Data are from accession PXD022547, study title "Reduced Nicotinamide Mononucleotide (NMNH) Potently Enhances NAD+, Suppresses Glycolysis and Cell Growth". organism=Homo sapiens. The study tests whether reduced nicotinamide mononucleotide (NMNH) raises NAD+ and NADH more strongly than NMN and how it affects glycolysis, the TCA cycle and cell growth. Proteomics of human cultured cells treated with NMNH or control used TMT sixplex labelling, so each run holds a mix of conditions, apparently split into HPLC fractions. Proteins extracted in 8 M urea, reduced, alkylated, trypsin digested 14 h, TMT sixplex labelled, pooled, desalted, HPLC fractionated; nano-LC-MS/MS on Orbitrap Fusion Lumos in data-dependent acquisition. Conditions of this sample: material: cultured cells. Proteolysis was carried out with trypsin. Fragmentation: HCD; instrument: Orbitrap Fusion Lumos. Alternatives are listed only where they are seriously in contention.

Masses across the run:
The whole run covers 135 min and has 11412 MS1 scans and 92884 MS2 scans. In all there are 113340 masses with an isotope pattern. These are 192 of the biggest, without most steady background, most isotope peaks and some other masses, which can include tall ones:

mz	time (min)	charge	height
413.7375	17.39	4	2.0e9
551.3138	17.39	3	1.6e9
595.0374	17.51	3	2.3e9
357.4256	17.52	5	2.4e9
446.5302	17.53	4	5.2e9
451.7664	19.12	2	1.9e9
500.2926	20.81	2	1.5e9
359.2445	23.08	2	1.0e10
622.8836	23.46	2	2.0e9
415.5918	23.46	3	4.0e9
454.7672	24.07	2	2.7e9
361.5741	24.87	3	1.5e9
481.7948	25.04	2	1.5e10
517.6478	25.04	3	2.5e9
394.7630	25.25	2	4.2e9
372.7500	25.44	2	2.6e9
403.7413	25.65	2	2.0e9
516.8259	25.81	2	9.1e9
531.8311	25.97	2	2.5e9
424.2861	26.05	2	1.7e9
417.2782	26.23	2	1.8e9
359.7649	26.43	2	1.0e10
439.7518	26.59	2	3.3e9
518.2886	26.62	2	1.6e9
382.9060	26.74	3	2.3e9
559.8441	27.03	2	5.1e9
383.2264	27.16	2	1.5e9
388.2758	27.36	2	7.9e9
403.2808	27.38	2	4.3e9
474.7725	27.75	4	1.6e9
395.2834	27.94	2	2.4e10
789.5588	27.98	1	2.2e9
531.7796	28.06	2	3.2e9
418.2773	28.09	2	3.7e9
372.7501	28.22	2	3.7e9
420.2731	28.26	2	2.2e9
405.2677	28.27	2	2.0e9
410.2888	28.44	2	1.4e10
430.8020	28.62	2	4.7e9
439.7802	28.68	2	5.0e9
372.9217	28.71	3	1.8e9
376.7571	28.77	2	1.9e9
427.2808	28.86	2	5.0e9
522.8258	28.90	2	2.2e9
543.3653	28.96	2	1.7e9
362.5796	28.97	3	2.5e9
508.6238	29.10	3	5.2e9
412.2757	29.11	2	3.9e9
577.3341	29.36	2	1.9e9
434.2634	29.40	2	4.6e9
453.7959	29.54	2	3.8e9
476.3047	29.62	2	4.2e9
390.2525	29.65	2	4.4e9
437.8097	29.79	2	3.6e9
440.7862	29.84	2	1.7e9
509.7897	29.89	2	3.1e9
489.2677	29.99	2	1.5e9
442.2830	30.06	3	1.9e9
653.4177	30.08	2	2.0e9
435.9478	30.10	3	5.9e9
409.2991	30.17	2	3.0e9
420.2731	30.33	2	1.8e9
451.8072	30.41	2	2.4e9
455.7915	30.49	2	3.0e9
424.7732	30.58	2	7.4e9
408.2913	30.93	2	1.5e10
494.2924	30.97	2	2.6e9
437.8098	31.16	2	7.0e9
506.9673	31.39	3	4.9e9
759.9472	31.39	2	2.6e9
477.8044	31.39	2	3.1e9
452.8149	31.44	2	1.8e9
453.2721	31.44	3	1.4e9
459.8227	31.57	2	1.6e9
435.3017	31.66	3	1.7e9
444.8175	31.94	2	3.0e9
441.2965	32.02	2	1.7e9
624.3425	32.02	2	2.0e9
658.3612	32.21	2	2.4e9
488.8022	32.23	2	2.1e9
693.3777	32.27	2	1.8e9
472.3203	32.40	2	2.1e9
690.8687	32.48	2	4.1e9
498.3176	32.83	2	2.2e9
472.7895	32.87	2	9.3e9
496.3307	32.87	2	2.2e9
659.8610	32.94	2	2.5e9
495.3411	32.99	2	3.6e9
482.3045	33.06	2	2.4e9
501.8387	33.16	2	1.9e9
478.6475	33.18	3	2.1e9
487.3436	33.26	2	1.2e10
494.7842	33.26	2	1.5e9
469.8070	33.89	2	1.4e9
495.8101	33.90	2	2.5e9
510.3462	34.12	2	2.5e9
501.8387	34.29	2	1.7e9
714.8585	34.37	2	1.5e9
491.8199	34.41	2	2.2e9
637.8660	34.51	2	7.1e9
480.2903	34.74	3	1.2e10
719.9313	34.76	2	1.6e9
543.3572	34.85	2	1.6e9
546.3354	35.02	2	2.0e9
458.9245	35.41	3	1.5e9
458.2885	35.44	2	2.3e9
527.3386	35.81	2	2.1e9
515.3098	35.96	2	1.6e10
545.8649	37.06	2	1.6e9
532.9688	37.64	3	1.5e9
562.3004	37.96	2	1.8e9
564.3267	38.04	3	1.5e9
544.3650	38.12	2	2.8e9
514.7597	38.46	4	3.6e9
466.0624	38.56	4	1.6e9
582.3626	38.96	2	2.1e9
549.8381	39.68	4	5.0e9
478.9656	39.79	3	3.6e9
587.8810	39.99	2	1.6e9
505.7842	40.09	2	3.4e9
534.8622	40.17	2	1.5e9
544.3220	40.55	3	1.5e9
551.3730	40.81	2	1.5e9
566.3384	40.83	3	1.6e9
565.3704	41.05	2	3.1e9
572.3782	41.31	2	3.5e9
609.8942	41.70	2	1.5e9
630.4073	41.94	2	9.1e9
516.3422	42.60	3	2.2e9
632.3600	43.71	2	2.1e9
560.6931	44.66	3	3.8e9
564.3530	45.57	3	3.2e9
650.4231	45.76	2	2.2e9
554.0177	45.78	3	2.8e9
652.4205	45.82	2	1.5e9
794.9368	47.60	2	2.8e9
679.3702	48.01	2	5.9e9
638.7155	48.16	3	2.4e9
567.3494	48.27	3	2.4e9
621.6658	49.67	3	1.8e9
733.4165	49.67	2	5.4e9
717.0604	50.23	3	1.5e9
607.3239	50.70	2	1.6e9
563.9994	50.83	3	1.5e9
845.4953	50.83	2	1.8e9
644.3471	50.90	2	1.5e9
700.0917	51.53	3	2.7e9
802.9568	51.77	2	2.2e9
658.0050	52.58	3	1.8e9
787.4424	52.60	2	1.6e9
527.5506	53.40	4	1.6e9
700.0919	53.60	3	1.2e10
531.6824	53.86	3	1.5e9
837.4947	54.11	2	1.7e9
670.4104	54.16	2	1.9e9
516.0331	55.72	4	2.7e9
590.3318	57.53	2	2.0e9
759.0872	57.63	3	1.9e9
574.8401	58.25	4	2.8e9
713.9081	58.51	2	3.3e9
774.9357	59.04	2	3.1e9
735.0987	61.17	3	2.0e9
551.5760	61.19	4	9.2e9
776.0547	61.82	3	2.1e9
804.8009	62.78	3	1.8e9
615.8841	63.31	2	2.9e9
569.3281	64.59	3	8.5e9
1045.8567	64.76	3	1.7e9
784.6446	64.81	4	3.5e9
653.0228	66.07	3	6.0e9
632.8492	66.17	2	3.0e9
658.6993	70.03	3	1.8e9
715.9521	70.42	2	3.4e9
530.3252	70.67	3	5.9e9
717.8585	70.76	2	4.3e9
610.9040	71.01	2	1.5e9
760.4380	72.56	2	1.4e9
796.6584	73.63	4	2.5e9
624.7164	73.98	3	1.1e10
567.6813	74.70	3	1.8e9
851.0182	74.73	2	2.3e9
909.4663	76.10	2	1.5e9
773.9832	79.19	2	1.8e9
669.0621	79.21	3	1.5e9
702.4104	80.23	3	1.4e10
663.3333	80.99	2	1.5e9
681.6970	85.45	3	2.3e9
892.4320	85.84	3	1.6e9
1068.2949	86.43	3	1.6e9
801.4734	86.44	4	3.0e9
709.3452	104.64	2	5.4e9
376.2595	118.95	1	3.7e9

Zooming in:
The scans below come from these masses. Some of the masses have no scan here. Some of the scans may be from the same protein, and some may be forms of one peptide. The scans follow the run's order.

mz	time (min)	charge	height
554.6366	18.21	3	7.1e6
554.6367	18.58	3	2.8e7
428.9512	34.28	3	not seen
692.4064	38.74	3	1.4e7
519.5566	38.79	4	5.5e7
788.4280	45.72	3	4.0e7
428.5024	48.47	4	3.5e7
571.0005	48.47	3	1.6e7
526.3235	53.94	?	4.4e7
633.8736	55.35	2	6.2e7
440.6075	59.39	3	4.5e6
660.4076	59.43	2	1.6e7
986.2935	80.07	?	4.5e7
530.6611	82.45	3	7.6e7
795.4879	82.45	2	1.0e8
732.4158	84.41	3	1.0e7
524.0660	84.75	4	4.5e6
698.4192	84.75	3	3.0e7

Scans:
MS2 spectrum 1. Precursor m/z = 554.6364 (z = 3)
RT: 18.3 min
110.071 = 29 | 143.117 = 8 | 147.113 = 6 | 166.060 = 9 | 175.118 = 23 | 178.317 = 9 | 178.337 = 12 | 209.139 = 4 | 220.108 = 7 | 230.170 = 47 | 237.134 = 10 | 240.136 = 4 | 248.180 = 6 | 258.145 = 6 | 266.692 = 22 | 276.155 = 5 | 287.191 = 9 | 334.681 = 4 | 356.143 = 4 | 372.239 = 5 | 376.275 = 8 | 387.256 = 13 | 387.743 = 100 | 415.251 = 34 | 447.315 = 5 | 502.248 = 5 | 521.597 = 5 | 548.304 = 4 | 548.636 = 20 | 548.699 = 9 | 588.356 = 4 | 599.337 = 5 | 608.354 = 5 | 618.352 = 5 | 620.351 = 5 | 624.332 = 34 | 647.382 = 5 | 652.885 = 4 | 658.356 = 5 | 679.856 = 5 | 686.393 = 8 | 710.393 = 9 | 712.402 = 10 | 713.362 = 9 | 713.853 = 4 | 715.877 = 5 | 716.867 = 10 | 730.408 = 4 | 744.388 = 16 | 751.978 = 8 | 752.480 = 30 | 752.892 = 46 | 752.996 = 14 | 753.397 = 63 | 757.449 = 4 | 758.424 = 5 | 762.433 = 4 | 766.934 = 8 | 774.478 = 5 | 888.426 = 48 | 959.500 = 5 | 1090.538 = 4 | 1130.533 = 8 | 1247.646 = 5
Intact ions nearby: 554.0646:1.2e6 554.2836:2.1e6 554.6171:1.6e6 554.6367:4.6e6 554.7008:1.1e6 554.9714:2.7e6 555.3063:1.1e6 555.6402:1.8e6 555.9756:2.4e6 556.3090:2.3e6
First choice: [TMT6plex]-GQPSSSN[Deamidated]AGNK[TMT6plex]R 95%
From: Rac GTPase-activating protein 1 (RACGAP1, Q9H0H5)
Peak labels: 387.743 -> y5^2, 888.426 -> b7, 230.170 -> intact tag, 415.251 -> b2, 624.332 -> y10^2, 175.118 -> y1, 266.692 -> y2^2, 548.636 -> prec-H2O^3, 744.388 -> b11^2, 387.256 -> a2, 287.191 -> b1, 1130.533 -> b10, 1247.646 -> y10, 774.478 -> y5, 959.500 -> y7-NH3, 599.337 -> b4, 679.856 -> y11-NH3^2, 757.449 -> y5-NH3

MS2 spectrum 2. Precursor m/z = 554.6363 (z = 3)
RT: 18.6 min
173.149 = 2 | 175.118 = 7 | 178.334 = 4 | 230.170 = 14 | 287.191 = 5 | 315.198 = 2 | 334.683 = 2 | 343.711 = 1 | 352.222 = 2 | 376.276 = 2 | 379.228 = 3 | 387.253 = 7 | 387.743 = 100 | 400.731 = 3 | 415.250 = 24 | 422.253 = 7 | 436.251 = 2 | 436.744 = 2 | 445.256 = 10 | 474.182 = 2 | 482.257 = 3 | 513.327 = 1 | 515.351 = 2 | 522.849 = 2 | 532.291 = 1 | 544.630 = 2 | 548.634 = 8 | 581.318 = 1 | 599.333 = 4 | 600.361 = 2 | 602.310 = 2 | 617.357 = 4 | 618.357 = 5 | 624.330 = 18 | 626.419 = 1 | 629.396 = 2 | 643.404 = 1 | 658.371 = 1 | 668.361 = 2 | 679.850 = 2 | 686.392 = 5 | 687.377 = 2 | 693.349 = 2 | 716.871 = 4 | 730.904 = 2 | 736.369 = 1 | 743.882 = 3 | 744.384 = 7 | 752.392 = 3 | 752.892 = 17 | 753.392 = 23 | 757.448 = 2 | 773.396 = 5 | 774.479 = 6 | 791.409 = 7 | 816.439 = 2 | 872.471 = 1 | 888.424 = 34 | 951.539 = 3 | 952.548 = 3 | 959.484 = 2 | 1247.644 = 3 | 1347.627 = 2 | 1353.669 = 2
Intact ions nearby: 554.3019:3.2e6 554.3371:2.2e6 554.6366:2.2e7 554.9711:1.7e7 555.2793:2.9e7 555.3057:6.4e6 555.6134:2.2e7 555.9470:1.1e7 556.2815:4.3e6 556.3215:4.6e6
The same precursor as scan 1 and at about the same time. The peaks in common include scan 1's b4, b7, b11^2, y1, y5, y5^2, y10 and y10^2.
First choice: [TMT6plex]-GQPSSSN[Deamidated]AGNK[TMT6plex]R 99%
From: Rac GTPase-activating protein 1 (RACGAP1, Q9H0H5)
Peak labels: 387.743 -> y5^2, 888.424 -> b7, 415.250 -> b2, 624.330 -> y10^2, 230.170 -> intact tag, 445.256 -> y6^2, 548.634 -> prec-H2O^3, 387.253 -> a2, 175.118 -> y1, 744.384 -> b11^2, 774.479 -> y5, 287.191 -> b1, 773.396 -> b6, 599.333 -> b4, 379.228 -> y5-NH3^2, 1247.644 -> y10, 757.448 -> y5-NH3, 436.744 -> y6-NH3^2, 352.222 -> y4^2, 679.850 -> y11-NH3^2, 515.351 -> y2-NH3, 600.361 -> int AGNK[TMT6plex], 474.182 -> int PSSSN[Deamidated], 315.198 -> y3-NH3^2, 629.396 -> y3-NH3, 668.361 -> b5-H2O, 532.291 -> y8^2, 872.471 -> y6-NH3, 343.711 -> y4-NH3^2, 581.318 -> b4-H2O

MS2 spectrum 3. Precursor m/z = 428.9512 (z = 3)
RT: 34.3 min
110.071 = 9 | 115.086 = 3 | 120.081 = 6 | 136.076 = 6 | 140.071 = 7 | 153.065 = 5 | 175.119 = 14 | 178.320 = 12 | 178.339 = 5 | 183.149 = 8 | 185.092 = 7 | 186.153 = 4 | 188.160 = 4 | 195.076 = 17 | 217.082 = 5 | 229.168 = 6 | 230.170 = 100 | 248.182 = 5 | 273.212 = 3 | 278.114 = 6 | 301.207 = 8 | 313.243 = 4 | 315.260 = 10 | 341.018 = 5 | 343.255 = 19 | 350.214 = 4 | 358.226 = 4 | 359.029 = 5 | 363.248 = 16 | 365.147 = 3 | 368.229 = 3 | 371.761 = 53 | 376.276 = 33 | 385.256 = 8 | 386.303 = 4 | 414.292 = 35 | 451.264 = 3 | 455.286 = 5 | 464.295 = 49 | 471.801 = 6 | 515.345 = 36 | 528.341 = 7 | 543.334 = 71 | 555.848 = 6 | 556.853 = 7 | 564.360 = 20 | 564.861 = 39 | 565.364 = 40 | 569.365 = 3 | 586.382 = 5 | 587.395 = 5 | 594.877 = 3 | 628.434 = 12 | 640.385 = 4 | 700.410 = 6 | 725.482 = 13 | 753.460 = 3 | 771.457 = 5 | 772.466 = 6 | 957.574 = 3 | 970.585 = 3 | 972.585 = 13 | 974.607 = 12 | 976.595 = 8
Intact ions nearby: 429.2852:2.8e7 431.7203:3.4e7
First choice: [TMT6plex]-LAEPLRK[TMT6plex] 95%
From: Outer kinetochore KNL1 complex subunit KNL1 (KNL1, Q8NG31)
Peak labels: 230.170 -> intact tag, 543.334 -> b3, 371.761 -> y4^2, 515.345 -> a3, 414.292 -> b2, 376.276 -> y1, 343.255 -> b1, 363.248 -> y4-NH3^2, 725.482 -> y4-NH3, 628.434 -> y3-NH3, 315.260 -> a1, 471.801 -> y6^2, 455.286 -> b6^2, 640.385 -> b4

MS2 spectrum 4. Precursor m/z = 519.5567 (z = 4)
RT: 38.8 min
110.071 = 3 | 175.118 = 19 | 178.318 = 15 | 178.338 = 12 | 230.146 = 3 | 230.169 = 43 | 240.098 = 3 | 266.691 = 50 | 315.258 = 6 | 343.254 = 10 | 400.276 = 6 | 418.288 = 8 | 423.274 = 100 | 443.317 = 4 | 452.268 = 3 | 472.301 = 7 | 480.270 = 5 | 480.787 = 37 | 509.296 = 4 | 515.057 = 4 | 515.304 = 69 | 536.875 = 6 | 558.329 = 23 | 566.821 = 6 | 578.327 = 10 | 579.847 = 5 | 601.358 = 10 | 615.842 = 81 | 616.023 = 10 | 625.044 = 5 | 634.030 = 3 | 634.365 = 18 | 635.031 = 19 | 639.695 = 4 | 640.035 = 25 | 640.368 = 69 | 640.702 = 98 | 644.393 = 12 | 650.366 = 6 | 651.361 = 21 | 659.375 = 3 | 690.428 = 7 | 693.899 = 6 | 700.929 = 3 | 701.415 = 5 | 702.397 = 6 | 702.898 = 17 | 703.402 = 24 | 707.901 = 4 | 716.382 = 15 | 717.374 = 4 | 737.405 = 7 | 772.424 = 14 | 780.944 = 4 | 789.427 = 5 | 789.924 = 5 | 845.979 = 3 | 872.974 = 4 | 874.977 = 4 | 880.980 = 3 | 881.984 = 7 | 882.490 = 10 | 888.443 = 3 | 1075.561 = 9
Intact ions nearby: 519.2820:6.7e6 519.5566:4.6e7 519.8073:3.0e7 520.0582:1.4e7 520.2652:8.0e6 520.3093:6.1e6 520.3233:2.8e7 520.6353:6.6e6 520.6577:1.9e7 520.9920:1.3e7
First choice: [TMT6plex]-IGN[Deamidated]AK[TMT6plex]GDDALEK[TMT6plex]R 99%
From: Phosphoserine aminotransferase (PSAT1, Q9Y617)
Peak labels: 423.274 -> y5^2, 615.842 -> b8^2, 515.304 -> b3, 266.691 -> y2^2, 230.169 -> intact tag, 480.787 -> y6^2, 558.329 -> b7^2, 651.361 -> b9^2, 175.118 -> y1, 634.365 -> b12^3, 772.424 -> b11^2, 644.393 -> y3-NH3, 578.327 -> y12^3, 343.254 -> b1, 472.301 -> b5^2, 315.258 -> a1, 566.821 -> y8^2, 400.276 -> b2, 707.901 -> b10^2, 515.057 -> prec-H2O^4, 780.944 -> y10^2

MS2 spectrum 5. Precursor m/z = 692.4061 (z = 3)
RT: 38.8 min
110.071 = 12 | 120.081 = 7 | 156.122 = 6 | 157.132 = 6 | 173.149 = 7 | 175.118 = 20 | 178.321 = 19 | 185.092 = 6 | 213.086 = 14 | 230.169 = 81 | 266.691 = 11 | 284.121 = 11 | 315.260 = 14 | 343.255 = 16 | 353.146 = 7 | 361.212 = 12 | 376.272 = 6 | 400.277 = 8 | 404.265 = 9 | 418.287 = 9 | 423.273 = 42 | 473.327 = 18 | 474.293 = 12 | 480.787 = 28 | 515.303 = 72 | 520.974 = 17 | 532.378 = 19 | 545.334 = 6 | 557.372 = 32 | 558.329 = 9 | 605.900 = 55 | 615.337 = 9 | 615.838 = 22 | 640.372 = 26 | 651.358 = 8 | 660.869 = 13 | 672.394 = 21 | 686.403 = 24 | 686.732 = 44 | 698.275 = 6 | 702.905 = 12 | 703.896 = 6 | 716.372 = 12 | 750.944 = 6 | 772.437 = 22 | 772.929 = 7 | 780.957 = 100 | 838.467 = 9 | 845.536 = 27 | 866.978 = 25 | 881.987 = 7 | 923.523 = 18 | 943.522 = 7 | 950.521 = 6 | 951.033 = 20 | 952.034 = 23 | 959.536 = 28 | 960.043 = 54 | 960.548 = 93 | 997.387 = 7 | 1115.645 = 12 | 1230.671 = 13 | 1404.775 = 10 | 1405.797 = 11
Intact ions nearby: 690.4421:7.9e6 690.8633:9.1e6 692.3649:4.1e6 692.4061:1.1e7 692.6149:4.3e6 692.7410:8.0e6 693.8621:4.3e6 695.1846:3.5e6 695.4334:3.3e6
Same neutral mass as scan 4, in a different charge state and at about the same time. Shared peaks include scan 4's b7^2, b8^2, b9^2, y1, y2^2, y5^2, y6^2 and y10^2.
First choice: [TMT6plex]-IGN[Deamidated]AK[TMT6plex]GDDALEK[TMT6plex]R 99%
From: Phosphoserine aminotransferase (PSAT1, Q9Y617)
Peak labels: 780.957 -> y10^2, 230.169 -> intact tag, 515.303 -> b3, 686.732 -> prec-NH3^3, 423.273 -> y5^2, 480.787 -> y6^2, 845.536 -> y5, 866.978 -> y12^2, 686.403 -> prec-H2O^3, 615.838 -> b8^2, 175.118 -> y1, 951.033 -> b12^2, 532.378 -> y2, 520.974 -> y10^3, 343.255 -> b1, 315.260 -> a1, 1230.671 -> b8, 1115.645 -> b7, 266.691 -> y2^2, 558.329 -> b7^2, 838.467 -> y11^2, 400.277 -> b2, 651.358 -> b9^2

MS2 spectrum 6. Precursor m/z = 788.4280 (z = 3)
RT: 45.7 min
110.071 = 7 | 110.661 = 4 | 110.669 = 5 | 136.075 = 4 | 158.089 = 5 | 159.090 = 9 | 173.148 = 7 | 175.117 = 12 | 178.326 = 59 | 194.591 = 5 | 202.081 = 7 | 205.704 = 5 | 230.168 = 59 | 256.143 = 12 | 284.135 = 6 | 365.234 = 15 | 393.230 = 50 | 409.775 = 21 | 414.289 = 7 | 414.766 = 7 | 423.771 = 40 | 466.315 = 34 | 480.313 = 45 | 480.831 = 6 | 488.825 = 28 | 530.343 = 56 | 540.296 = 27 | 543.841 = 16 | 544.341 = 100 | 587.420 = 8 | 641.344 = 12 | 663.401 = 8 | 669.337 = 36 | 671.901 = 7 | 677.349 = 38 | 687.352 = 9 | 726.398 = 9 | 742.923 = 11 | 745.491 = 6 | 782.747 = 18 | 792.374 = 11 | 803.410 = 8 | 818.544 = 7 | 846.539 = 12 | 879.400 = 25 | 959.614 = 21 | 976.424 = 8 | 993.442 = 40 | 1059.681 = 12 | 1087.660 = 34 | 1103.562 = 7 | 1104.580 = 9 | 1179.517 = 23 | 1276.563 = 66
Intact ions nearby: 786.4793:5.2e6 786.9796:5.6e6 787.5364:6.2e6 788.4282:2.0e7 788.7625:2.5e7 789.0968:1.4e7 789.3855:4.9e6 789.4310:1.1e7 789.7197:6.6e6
First choice: [TMT6plex]-K[TMT6plex]TGTLQPWNSDSTLNSR 99%
From: Rac GTPase-activating protein 1 (RACGAP1, Q9H0H5)
Peak labels: 544.341 -> b6^2, 1276.563 -> y11, 230.168 -> intact tag, 480.313 -> b5^2, 423.771 -> b4^2, 993.442 -> y9, 677.349 -> y6, 1087.660 -> b6, 879.400 -> y8, 1179.517 -> y10, 959.614 -> b5, 782.747 -> prec-NH3^3, 175.117 -> y1, 846.539 -> b4, 1059.681 -> a6, 792.374 -> y7, 742.923 -> b9^2, 159.090 -> imm(W), 976.424 -> y9-NH3, 587.420 -> b1, 818.544 -> a4, 414.766 -> b4-H2O^2, 745.491 -> b3, 158.089 -> y1-NH3

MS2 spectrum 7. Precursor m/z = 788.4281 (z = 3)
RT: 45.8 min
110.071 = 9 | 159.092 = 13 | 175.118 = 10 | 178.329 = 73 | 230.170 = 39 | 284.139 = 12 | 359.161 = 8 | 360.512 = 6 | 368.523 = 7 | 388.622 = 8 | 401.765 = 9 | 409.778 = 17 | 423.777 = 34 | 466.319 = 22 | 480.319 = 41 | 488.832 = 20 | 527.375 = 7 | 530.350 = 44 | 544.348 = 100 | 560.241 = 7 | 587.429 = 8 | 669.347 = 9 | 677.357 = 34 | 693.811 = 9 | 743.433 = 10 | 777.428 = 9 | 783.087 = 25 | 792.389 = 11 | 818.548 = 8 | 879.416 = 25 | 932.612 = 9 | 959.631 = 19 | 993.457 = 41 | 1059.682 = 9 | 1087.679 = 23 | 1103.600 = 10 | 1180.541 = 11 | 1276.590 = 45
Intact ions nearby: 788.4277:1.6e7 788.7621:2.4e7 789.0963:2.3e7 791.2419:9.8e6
The same precursor as scan 6 and at about the same time. Recurring here: that scan's b6, b6^2, y1, y6, y7, y8, y9 and y11.
First choice: [TMT6plex]-K[TMT6plex]TGTLQPWNSDSTLNSR 99%
From: Rac GTPase-activating protein 1 (RACGAP1, Q9H0H5)
Peak labels: 544.348 -> b6^2, 1276.590 -> y11, 480.319 -> b5^2, 993.457 -> y9, 230.170 -> intact tag, 423.777 -> b4^2, 677.357 -> y6, 879.416 -> y8, 1087.679 -> b6, 959.631 -> b5, 159.092 -> imm(W), 284.139 -> int PW, 792.389 -> y7, 175.118 -> y1, 587.429 -> b1

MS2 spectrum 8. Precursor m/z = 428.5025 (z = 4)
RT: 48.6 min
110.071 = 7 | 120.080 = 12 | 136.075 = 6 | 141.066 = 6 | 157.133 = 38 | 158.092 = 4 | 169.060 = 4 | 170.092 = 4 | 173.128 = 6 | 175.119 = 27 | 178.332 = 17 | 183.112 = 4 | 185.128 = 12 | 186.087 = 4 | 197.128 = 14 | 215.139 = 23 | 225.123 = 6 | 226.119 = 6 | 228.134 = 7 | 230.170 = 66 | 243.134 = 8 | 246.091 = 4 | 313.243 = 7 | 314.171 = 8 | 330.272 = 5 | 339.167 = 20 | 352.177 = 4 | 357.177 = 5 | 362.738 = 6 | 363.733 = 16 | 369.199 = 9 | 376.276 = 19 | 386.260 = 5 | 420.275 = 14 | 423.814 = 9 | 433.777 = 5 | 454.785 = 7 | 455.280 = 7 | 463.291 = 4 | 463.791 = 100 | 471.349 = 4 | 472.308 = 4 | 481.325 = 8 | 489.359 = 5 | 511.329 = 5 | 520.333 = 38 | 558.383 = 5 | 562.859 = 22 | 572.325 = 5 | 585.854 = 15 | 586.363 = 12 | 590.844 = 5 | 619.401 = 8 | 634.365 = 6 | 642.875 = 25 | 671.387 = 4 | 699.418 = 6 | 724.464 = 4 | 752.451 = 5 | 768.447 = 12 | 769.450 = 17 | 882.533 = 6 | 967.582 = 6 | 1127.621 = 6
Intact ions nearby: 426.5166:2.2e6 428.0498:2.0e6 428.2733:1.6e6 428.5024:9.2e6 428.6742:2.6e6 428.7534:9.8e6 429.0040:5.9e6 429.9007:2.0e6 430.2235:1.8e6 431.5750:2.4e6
First choice: ALELNMLSLK[TMT6plex]GHR 99%
From: Phosphoserine aminotransferase (PSAT1, Q9Y617)
Peak labels: 463.791 -> y6^2, 230.170 -> intact tag, 157.133 -> a2, 520.333 -> y7^2, 175.119 -> y1, 642.875 -> y9^2, 215.139 -> int LE-CO, 339.167 -> int ELN-H2O, 363.733 -> y4^2, 585.854 -> y8^2, 420.275 -> y5^2, 185.128 -> b2, 369.199 -> y3, 243.134 -> int LE, 314.171 -> b3, 455.280 -> y6-NH3^2, 228.134 -> int LN, 454.785 -> y6-H2O^2, 110.071 -> imm(H), 225.123 -> int LE-H2O, 634.365 -> y9-NH3^2, 699.418 -> y10^2, 357.177 -> int ELN, 558.383 -> int SLK[TMT6plex], 511.329 -> y7-H2O^2, 158.092 -> y1-NH3, 471.349 -> int LK[TMT6plex], 246.091 -> int NM

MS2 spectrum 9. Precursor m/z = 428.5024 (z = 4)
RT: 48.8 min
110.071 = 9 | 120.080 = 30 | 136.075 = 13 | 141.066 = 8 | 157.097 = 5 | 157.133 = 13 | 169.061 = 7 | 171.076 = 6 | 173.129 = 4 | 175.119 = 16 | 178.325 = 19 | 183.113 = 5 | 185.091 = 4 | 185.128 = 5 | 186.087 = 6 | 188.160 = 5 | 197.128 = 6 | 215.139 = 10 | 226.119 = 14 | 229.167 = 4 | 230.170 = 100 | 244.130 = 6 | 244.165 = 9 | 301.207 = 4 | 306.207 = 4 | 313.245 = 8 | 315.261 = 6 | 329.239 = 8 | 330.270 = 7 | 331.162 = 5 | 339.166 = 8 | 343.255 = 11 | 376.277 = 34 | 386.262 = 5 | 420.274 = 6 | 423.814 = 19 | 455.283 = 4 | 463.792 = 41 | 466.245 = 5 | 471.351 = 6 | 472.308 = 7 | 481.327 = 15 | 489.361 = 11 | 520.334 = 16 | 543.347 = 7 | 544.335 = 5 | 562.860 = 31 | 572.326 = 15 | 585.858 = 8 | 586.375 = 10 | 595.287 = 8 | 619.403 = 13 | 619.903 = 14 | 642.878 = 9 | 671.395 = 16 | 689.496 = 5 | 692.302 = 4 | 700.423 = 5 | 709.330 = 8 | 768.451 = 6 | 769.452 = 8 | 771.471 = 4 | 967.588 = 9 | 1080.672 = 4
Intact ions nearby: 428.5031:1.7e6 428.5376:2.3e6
Same precursor as scan 8 and at about the same time. The peaks in common include that scan's b2, y1, y5^2, y6^2, y7^2, y8^2 and y9^2.
First choice: ALELNMLSLK[TMT6plex]GHR 99%
From: Phosphoserine aminotransferase (PSAT1, Q9Y617)
Peak labels: 230.170 -> intact tag, 463.792 -> y6^2, 175.119 -> y1, 520.334 -> y7^2, 157.133 -> a2, 642.878 -> y9^2, 110.071 -> imm(H), 585.858 -> y8^2, 420.274 -> y5^2, 185.128 -> b2, 700.423 -> b11^2, 455.283 -> y6-NH3^2

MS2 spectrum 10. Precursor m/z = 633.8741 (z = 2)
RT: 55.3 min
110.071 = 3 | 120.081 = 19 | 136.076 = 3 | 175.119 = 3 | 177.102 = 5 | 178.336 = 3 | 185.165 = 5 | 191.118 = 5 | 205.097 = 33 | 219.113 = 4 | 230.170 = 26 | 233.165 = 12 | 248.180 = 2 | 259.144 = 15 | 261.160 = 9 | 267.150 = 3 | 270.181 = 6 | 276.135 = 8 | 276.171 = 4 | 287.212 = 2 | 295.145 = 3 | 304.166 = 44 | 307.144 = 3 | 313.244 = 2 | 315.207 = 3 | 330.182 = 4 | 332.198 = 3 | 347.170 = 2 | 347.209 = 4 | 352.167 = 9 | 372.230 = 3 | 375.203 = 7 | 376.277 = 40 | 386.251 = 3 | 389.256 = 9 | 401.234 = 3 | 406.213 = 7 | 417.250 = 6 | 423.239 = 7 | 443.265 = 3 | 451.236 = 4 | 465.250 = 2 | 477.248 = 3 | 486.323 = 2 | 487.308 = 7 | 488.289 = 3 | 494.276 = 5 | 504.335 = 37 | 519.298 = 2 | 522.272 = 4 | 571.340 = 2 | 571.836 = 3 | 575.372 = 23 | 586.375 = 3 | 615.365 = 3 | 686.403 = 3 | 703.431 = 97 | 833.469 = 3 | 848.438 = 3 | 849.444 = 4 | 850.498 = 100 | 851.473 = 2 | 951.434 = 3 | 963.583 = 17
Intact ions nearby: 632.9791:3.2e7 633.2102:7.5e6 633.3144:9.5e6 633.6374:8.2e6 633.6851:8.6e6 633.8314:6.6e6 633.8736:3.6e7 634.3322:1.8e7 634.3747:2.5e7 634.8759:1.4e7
First choice: FGVIFAGAQK[TMT6plex] 99%
From: Phosphoserine aminotransferase (PSAT1, Q9Y617)
Peak labels: 850.498 -> y6, 703.431 -> y5, 304.166 -> b3, 376.277 -> y1, 504.335 -> y2, 205.097 -> b2, 230.170 -> intact tag, 575.372 -> y3, 120.081 -> imm(F), 963.583 -> y7, 233.165 -> int IF-CO, 389.256 -> a4, 261.160 -> int IF, 276.135 -> int FAG, 487.308 -> y2-NH3, 417.250 -> b4, 270.181 -> int GVI, 177.102 -> a2, 191.118 -> int FA-CO, 219.113 -> int FA, 276.171 -> a3, 833.469 -> y6-NH3, 615.365 -> y4-NH3, 332.198 -> int IFA, 686.403 -> y5-NH3, 347.170 -> int FAGA, 486.323 -> y2-H2O

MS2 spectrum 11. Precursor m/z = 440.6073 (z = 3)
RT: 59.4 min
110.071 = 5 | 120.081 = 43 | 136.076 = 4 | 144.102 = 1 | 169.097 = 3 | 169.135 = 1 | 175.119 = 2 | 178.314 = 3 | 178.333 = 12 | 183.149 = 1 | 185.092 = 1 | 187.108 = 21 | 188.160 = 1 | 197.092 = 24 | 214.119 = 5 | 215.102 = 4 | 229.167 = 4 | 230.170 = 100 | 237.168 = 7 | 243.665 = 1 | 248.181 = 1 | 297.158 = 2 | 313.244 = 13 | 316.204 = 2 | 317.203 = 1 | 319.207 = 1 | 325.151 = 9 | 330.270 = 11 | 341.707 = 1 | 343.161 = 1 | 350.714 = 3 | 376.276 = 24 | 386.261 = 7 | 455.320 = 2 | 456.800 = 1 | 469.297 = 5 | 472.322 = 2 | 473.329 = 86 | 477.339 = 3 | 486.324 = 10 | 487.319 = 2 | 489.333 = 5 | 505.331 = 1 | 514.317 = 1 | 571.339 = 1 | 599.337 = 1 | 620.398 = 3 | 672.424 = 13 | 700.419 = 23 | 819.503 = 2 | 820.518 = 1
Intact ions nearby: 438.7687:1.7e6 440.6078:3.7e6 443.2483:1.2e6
First choice: [TMT6plex]-NLGVSFPK[TMT6plex] 90%
From: Outer kinetochore KNL1 complex subunit KNL1 (KNL1, Q8NG31)
Peak labels: 230.170 -> intact tag, 473.329 -> y2, 120.081 -> imm(F), 376.276 -> y1, 700.419 -> b5, 187.108 -> int VS, 672.424 -> a5, 486.324 -> a3, 237.168 -> y2^2, 620.398 -> y3, 169.097 -> int VS-H2O, 455.320 -> y2-H2O, 514.317 -> b3

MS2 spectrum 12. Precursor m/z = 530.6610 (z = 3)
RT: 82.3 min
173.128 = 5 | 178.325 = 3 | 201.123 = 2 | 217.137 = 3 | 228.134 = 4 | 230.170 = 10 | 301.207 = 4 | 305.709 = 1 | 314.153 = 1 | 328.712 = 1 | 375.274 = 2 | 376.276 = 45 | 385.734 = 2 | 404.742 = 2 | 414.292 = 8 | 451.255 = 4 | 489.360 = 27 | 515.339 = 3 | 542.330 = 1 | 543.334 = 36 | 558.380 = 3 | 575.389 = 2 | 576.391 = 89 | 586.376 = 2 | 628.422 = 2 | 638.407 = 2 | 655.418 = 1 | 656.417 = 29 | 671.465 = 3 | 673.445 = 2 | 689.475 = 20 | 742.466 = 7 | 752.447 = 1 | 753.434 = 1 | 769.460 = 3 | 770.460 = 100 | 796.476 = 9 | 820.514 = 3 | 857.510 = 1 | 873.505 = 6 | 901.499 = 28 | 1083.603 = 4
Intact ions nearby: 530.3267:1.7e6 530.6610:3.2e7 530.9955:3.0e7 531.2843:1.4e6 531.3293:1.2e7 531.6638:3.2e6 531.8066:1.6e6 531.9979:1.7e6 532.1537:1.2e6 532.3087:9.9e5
First choice: [TMT6plex]-ALELNMLSLK[TMT6plex] 99%
From: Phosphoserine aminotransferase (PSAT1, Q9Y617)
Peak labels: 770.460 -> b5, 576.391 -> y3, 376.276 -> y1, 543.334 -> b3, 656.417 -> b4, 901.499 -> b6, 489.360 -> y2, 689.475 -> y4, 230.170 -> intact tag, 414.292 -> b2, 742.466 -> a5, 873.505 -> a6, 173.128 -> int LS-CO, 228.134 -> int LN, 1083.603 -> b8-H2O, 301.207 -> b1, 558.380 -> y3-H2O, 820.514 -> y5, 671.465 -> y4-H2O, 515.339 -> a3, 201.123 -> int LS, 628.422 -> a4, 638.407 -> b4-H2O, 752.447 -> b5-H2O, 753.434 -> b5-NH3

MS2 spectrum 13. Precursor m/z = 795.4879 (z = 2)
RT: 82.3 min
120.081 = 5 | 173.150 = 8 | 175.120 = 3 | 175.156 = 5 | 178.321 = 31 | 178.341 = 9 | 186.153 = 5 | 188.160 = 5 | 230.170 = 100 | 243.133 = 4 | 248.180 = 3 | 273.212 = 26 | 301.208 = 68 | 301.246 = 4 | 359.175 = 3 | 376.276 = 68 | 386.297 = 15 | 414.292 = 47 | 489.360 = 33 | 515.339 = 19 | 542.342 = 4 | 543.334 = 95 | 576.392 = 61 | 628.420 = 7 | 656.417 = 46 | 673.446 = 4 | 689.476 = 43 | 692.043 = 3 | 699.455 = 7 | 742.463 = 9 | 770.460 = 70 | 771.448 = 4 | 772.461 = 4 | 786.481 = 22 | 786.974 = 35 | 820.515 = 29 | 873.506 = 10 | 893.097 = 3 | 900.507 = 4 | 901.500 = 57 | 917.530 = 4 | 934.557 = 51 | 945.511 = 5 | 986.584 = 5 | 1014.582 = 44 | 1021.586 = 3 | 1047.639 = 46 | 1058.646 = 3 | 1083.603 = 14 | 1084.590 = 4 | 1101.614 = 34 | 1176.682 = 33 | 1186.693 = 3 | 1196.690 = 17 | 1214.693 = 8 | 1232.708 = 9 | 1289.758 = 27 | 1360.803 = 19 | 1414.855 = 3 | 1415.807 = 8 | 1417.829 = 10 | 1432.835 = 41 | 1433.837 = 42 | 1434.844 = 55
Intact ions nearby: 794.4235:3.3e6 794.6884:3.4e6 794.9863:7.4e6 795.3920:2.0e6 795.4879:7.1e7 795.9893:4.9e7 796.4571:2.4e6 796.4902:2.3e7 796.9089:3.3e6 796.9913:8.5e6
Same neutral mass as scan 12, in a different charge state and at about the same time. Shared peaks include that scan's b4, b5, b6, y1, y2, y3, y4 and y5.
First choice: [TMT6plex]-ALELNMLSLK[TMT6plex] 99%
From: Phosphoserine aminotransferase (PSAT1, Q9Y617)
Peak labels: 230.170 -> intact tag, 543.334 -> b3, 770.460 -> b5, 376.276 -> y1, 301.208 -> b1, 576.392 -> y3, 901.500 -> b6, 934.557 -> y6, 414.292 -> b2, 1047.639 -> y7, 656.417 -> b4, 1014.582 -> b7, 689.476 -> y4, 786.974 -> prec-NH3^2, 1101.614 -> b8, 489.360 -> y2, 1176.682 -> y8, 820.515 -> y5, 1289.758 -> y9, 273.212 -> a1, 786.481 -> prec-H2O^2, 515.339 -> a3, 1196.690 -> b9-H2O, 386.297 -> a2, 1083.603 -> b8-H2O, 873.506 -> a6, 742.463 -> a5, 1214.693 -> b9, 628.420 -> a4, 986.584 -> a7, 1084.590 -> b8-NH3, 917.530 -> y6-NH3, 243.133 -> int LE, 359.175 -> int LNM

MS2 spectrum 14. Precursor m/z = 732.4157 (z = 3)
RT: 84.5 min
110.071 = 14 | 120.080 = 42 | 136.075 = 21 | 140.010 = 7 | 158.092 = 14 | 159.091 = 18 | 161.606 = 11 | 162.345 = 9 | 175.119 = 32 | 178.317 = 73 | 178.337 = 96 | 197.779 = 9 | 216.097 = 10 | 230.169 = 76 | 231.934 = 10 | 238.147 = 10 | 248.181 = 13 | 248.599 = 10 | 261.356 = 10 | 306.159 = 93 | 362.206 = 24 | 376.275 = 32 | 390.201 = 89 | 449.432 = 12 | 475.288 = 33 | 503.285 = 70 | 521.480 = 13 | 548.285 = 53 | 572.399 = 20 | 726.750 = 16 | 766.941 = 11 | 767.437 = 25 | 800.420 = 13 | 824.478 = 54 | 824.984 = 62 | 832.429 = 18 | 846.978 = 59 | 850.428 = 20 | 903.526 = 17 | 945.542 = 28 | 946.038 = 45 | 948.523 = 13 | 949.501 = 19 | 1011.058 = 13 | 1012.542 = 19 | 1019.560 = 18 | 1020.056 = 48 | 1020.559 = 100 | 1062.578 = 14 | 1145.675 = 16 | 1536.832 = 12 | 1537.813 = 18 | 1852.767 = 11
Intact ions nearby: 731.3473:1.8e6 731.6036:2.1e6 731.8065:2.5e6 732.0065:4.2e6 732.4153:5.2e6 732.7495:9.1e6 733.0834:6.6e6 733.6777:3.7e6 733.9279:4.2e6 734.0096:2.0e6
First choice: [TMT6plex]-C[Carbamidomethyl]IPYSVLLK[TMT6plex]DLEMR 99%
From: COP9 signalosome complex subunit 7b (COPS7B, Q9H9Q2)
Peak labels: 1020.559 -> y6, 306.159 -> y2, 390.201 -> b1, 230.169 -> intact tag, 503.285 -> b2, 824.984 -> b10^2+i, 846.978 -> y12^2, 824.478 -> b10^2, 548.285 -> y4, 946.038 -> b12^2+i, 475.288 -> a2, 175.119 -> y1, 945.542 -> b12^2, 362.206 -> a1, 136.075 -> imm(Y), 850.428 -> b5, 949.501 -> b6, 832.429 -> b5-H2O, 903.526 -> y13^2, 726.750 -> prec-NH3^3, 1062.578 -> b7, 158.092 -> y1-NH3, 1011.058 -> b13^2

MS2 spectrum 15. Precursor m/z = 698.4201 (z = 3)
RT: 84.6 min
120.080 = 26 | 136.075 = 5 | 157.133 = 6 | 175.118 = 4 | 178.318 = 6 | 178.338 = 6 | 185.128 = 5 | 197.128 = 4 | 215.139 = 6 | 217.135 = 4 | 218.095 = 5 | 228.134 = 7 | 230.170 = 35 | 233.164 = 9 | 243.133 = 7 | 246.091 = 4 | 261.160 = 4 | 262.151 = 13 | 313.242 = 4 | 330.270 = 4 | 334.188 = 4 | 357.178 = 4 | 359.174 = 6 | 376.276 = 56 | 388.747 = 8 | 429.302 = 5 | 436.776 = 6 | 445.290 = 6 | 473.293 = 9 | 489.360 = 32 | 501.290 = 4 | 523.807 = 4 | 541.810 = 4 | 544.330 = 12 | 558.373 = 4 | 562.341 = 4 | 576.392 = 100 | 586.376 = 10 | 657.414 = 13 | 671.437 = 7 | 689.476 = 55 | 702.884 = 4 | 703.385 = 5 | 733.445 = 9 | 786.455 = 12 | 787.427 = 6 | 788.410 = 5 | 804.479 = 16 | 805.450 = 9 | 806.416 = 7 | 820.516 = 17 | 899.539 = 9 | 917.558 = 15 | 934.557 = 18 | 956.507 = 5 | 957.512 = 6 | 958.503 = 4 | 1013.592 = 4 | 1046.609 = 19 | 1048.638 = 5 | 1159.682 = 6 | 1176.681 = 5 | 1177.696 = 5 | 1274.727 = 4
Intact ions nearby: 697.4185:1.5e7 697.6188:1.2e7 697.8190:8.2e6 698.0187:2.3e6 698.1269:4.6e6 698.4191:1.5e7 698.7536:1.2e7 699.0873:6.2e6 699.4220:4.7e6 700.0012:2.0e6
Compared with scan 13, this peptide measures about 503.28 Da heavier. Recurring here: that scan's y1, y2, y3, y4, y5, y6 and y8. Moved by the same mass: that scan's b1 to 804.479 (b5 here), b2 to 917.558 (b6 here), b3 to 1046.609 (b7 here), b4 to 1159.682 (b8 here).
First choice: FLDK[TMT6plex]ALELNMLSLK[TMT6plex] 99%
From: Phosphoserine aminotransferase (PSAT1, Q9Y617)
Peak labels: 576.392 -> y3, 376.276 -> y1, 689.476 -> y4, 230.170 -> intact tag, 489.360 -> y2, 120.080 -> imm(F), 1046.609 -> b7, 934.557 -> y6, 820.516 -> y5, 804.479 -> b5, 917.558 -> b6, 657.414 -> int LDK[TMT6plex]A, 544.330 -> int DK[TMT6plex]A, 586.376 -> int LDK[TMT6plex], 233.164 -> a2, 733.445 -> b4, 473.293 -> int DK[TMT6plex], 228.134 -> int LN, 243.133 -> int LE, 1159.682 -> b8, 157.133 -> int AL-CO, 215.139 -> int LE-CO, 359.174 -> int LNM, 703.385 -> b10^2+i, 429.302 -> int K[TMT6plex]A, 218.095 -> int NM-CO, 185.128 -> int AL, 1176.681 -> y8, 357.178 -> int ELN, 261.160 -> b2, 702.884 -> b10^2, 523.807 -> b7^2, 246.091 -> int NM

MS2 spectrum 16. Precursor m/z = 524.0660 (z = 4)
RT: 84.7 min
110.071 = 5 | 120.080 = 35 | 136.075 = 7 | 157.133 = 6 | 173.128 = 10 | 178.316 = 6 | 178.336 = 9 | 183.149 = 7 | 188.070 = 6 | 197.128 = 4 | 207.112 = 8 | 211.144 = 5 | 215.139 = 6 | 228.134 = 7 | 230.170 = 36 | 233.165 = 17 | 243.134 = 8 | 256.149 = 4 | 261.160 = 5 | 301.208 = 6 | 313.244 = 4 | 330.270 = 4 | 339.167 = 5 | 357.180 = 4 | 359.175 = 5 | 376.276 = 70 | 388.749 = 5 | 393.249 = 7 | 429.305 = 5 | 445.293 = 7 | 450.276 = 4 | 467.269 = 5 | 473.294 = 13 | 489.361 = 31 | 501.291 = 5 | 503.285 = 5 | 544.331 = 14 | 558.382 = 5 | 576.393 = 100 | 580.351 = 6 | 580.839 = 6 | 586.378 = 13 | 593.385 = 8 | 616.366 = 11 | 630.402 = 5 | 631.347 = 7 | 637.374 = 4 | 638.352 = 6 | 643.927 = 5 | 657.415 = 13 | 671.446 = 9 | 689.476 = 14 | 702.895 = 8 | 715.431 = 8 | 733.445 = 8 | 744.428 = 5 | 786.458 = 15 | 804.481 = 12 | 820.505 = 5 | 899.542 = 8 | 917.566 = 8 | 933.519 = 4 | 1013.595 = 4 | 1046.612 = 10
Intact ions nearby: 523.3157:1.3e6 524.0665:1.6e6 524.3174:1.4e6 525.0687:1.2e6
The same neutral mass as scan 15, at another charge and at about the same time. The peaks in common include that scan's b5, b6, b7, b10^2, y1, y2, y3 and y4.
First choice: FLDK[TMT6plex]ALELNMLSLK[TMT6plex] 99%
From: Phosphoserine aminotransferase (PSAT1, Q9Y617)
Peak labels: 576.393 -> y3, 376.276 -> y1, 230.170 -> intact tag, 120.080 -> imm(F), 489.361 -> y2, 233.165 -> a2, 544.331 -> int DK[TMT6plex]A, 689.476 -> y4, 473.294 -> int DK[TMT6plex], 586.378 -> int LDK[TMT6plex], 657.415 -> int LDK[TMT6plex]A, 804.481 -> b5, 1046.612 -> b7, 917.566 -> b6, 243.134 -> int LE, 715.431 -> b4-H2O, 702.895 -> b10^2, 733.445 -> b4, 228.134 -> int LN, 580.351 -> b8^2, 215.139 -> int LE-CO, 339.167 -> int ELN-H2O, 261.160 -> b2, 558.382 -> y3-H2O, 429.305 -> int K[TMT6plex]A, 359.175 -> int LNM, 637.374 -> b9^2, 357.180 -> int ELN

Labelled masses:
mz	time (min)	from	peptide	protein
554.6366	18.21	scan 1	[TMT6plex]-GQPSSSN[Deamidated]AGNK[TMT6plex]R	RACGAP1
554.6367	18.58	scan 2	[TMT6plex]-GQPSSSN[Deamidated]AGNK[TMT6plex]R	RACGAP1
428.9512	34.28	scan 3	[TMT6plex]-LAEPLRK[TMT6plex]	KNL1
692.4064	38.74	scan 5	[TMT6plex]-IGN[Deamidated]AK[TMT6plex]GDDALEK[TMT6plex]R	PSAT1
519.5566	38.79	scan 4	[TMT6plex]-IGN[Deamidated]AK[TMT6plex]GDDALEK[TMT6plex]R	PSAT1
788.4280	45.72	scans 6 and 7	[TMT6plex]-K[TMT6plex]TGTLQPWNSDSTLNSR	RACGAP1
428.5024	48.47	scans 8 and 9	ALELNMLSLK[TMT6plex]GHR	PSAT1
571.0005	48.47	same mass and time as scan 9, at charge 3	ALELNMLSLK[TMT6plex]GHR	PSAT1
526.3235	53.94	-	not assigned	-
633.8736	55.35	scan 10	FGVIFAGAQK[TMT6plex]	PSAT1
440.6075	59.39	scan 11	[TMT6plex]-NLGVSFPK[TMT6plex]	KNL1
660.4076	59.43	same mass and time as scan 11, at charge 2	[TMT6plex]-NLGVSFPK[TMT6plex]	KNL1
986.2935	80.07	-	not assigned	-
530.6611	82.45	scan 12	[TMT6plex]-ALELNMLSLK[TMT6plex]	PSAT1
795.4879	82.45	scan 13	[TMT6plex]-ALELNMLSLK[TMT6plex]	PSAT1
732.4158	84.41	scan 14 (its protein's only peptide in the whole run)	[TMT6plex]-C[Carbamidomethyl]IPYSVLLK[TMT6plex]DLEMR	COPS7B (rests on one peptide)
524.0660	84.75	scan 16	FLDK[TMT6plex]ALELNMLSLK[TMT6plex]	PSAT1
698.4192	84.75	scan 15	FLDK[TMT6plex]ALELNMLSLK[TMT6plex]	PSAT1

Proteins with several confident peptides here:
- Scans 1, 2, 6 and 7: 2 peptides of Rac GTPase-activating protein 1 (RACGAP1, Q9H0H5). These scans cover residues 131-142 and 248-264 of its 632 residues.
- Scans 3 and 11: 2 peptides of Outer kinetochore KNL1 complex subunit KNL1 (KNL1, Q8NG31). These scans cover residues 758-764 and 1222-1229 of its 2342 residues.
- Scans 4, 5, 8, 9, 10, 12, 13, 15 and 16: 5 peptides of Phosphoserine aminotransferase (PSAT1, Q9Y617). These scans cover residues 191-200 and 307-336 of its 370 residues.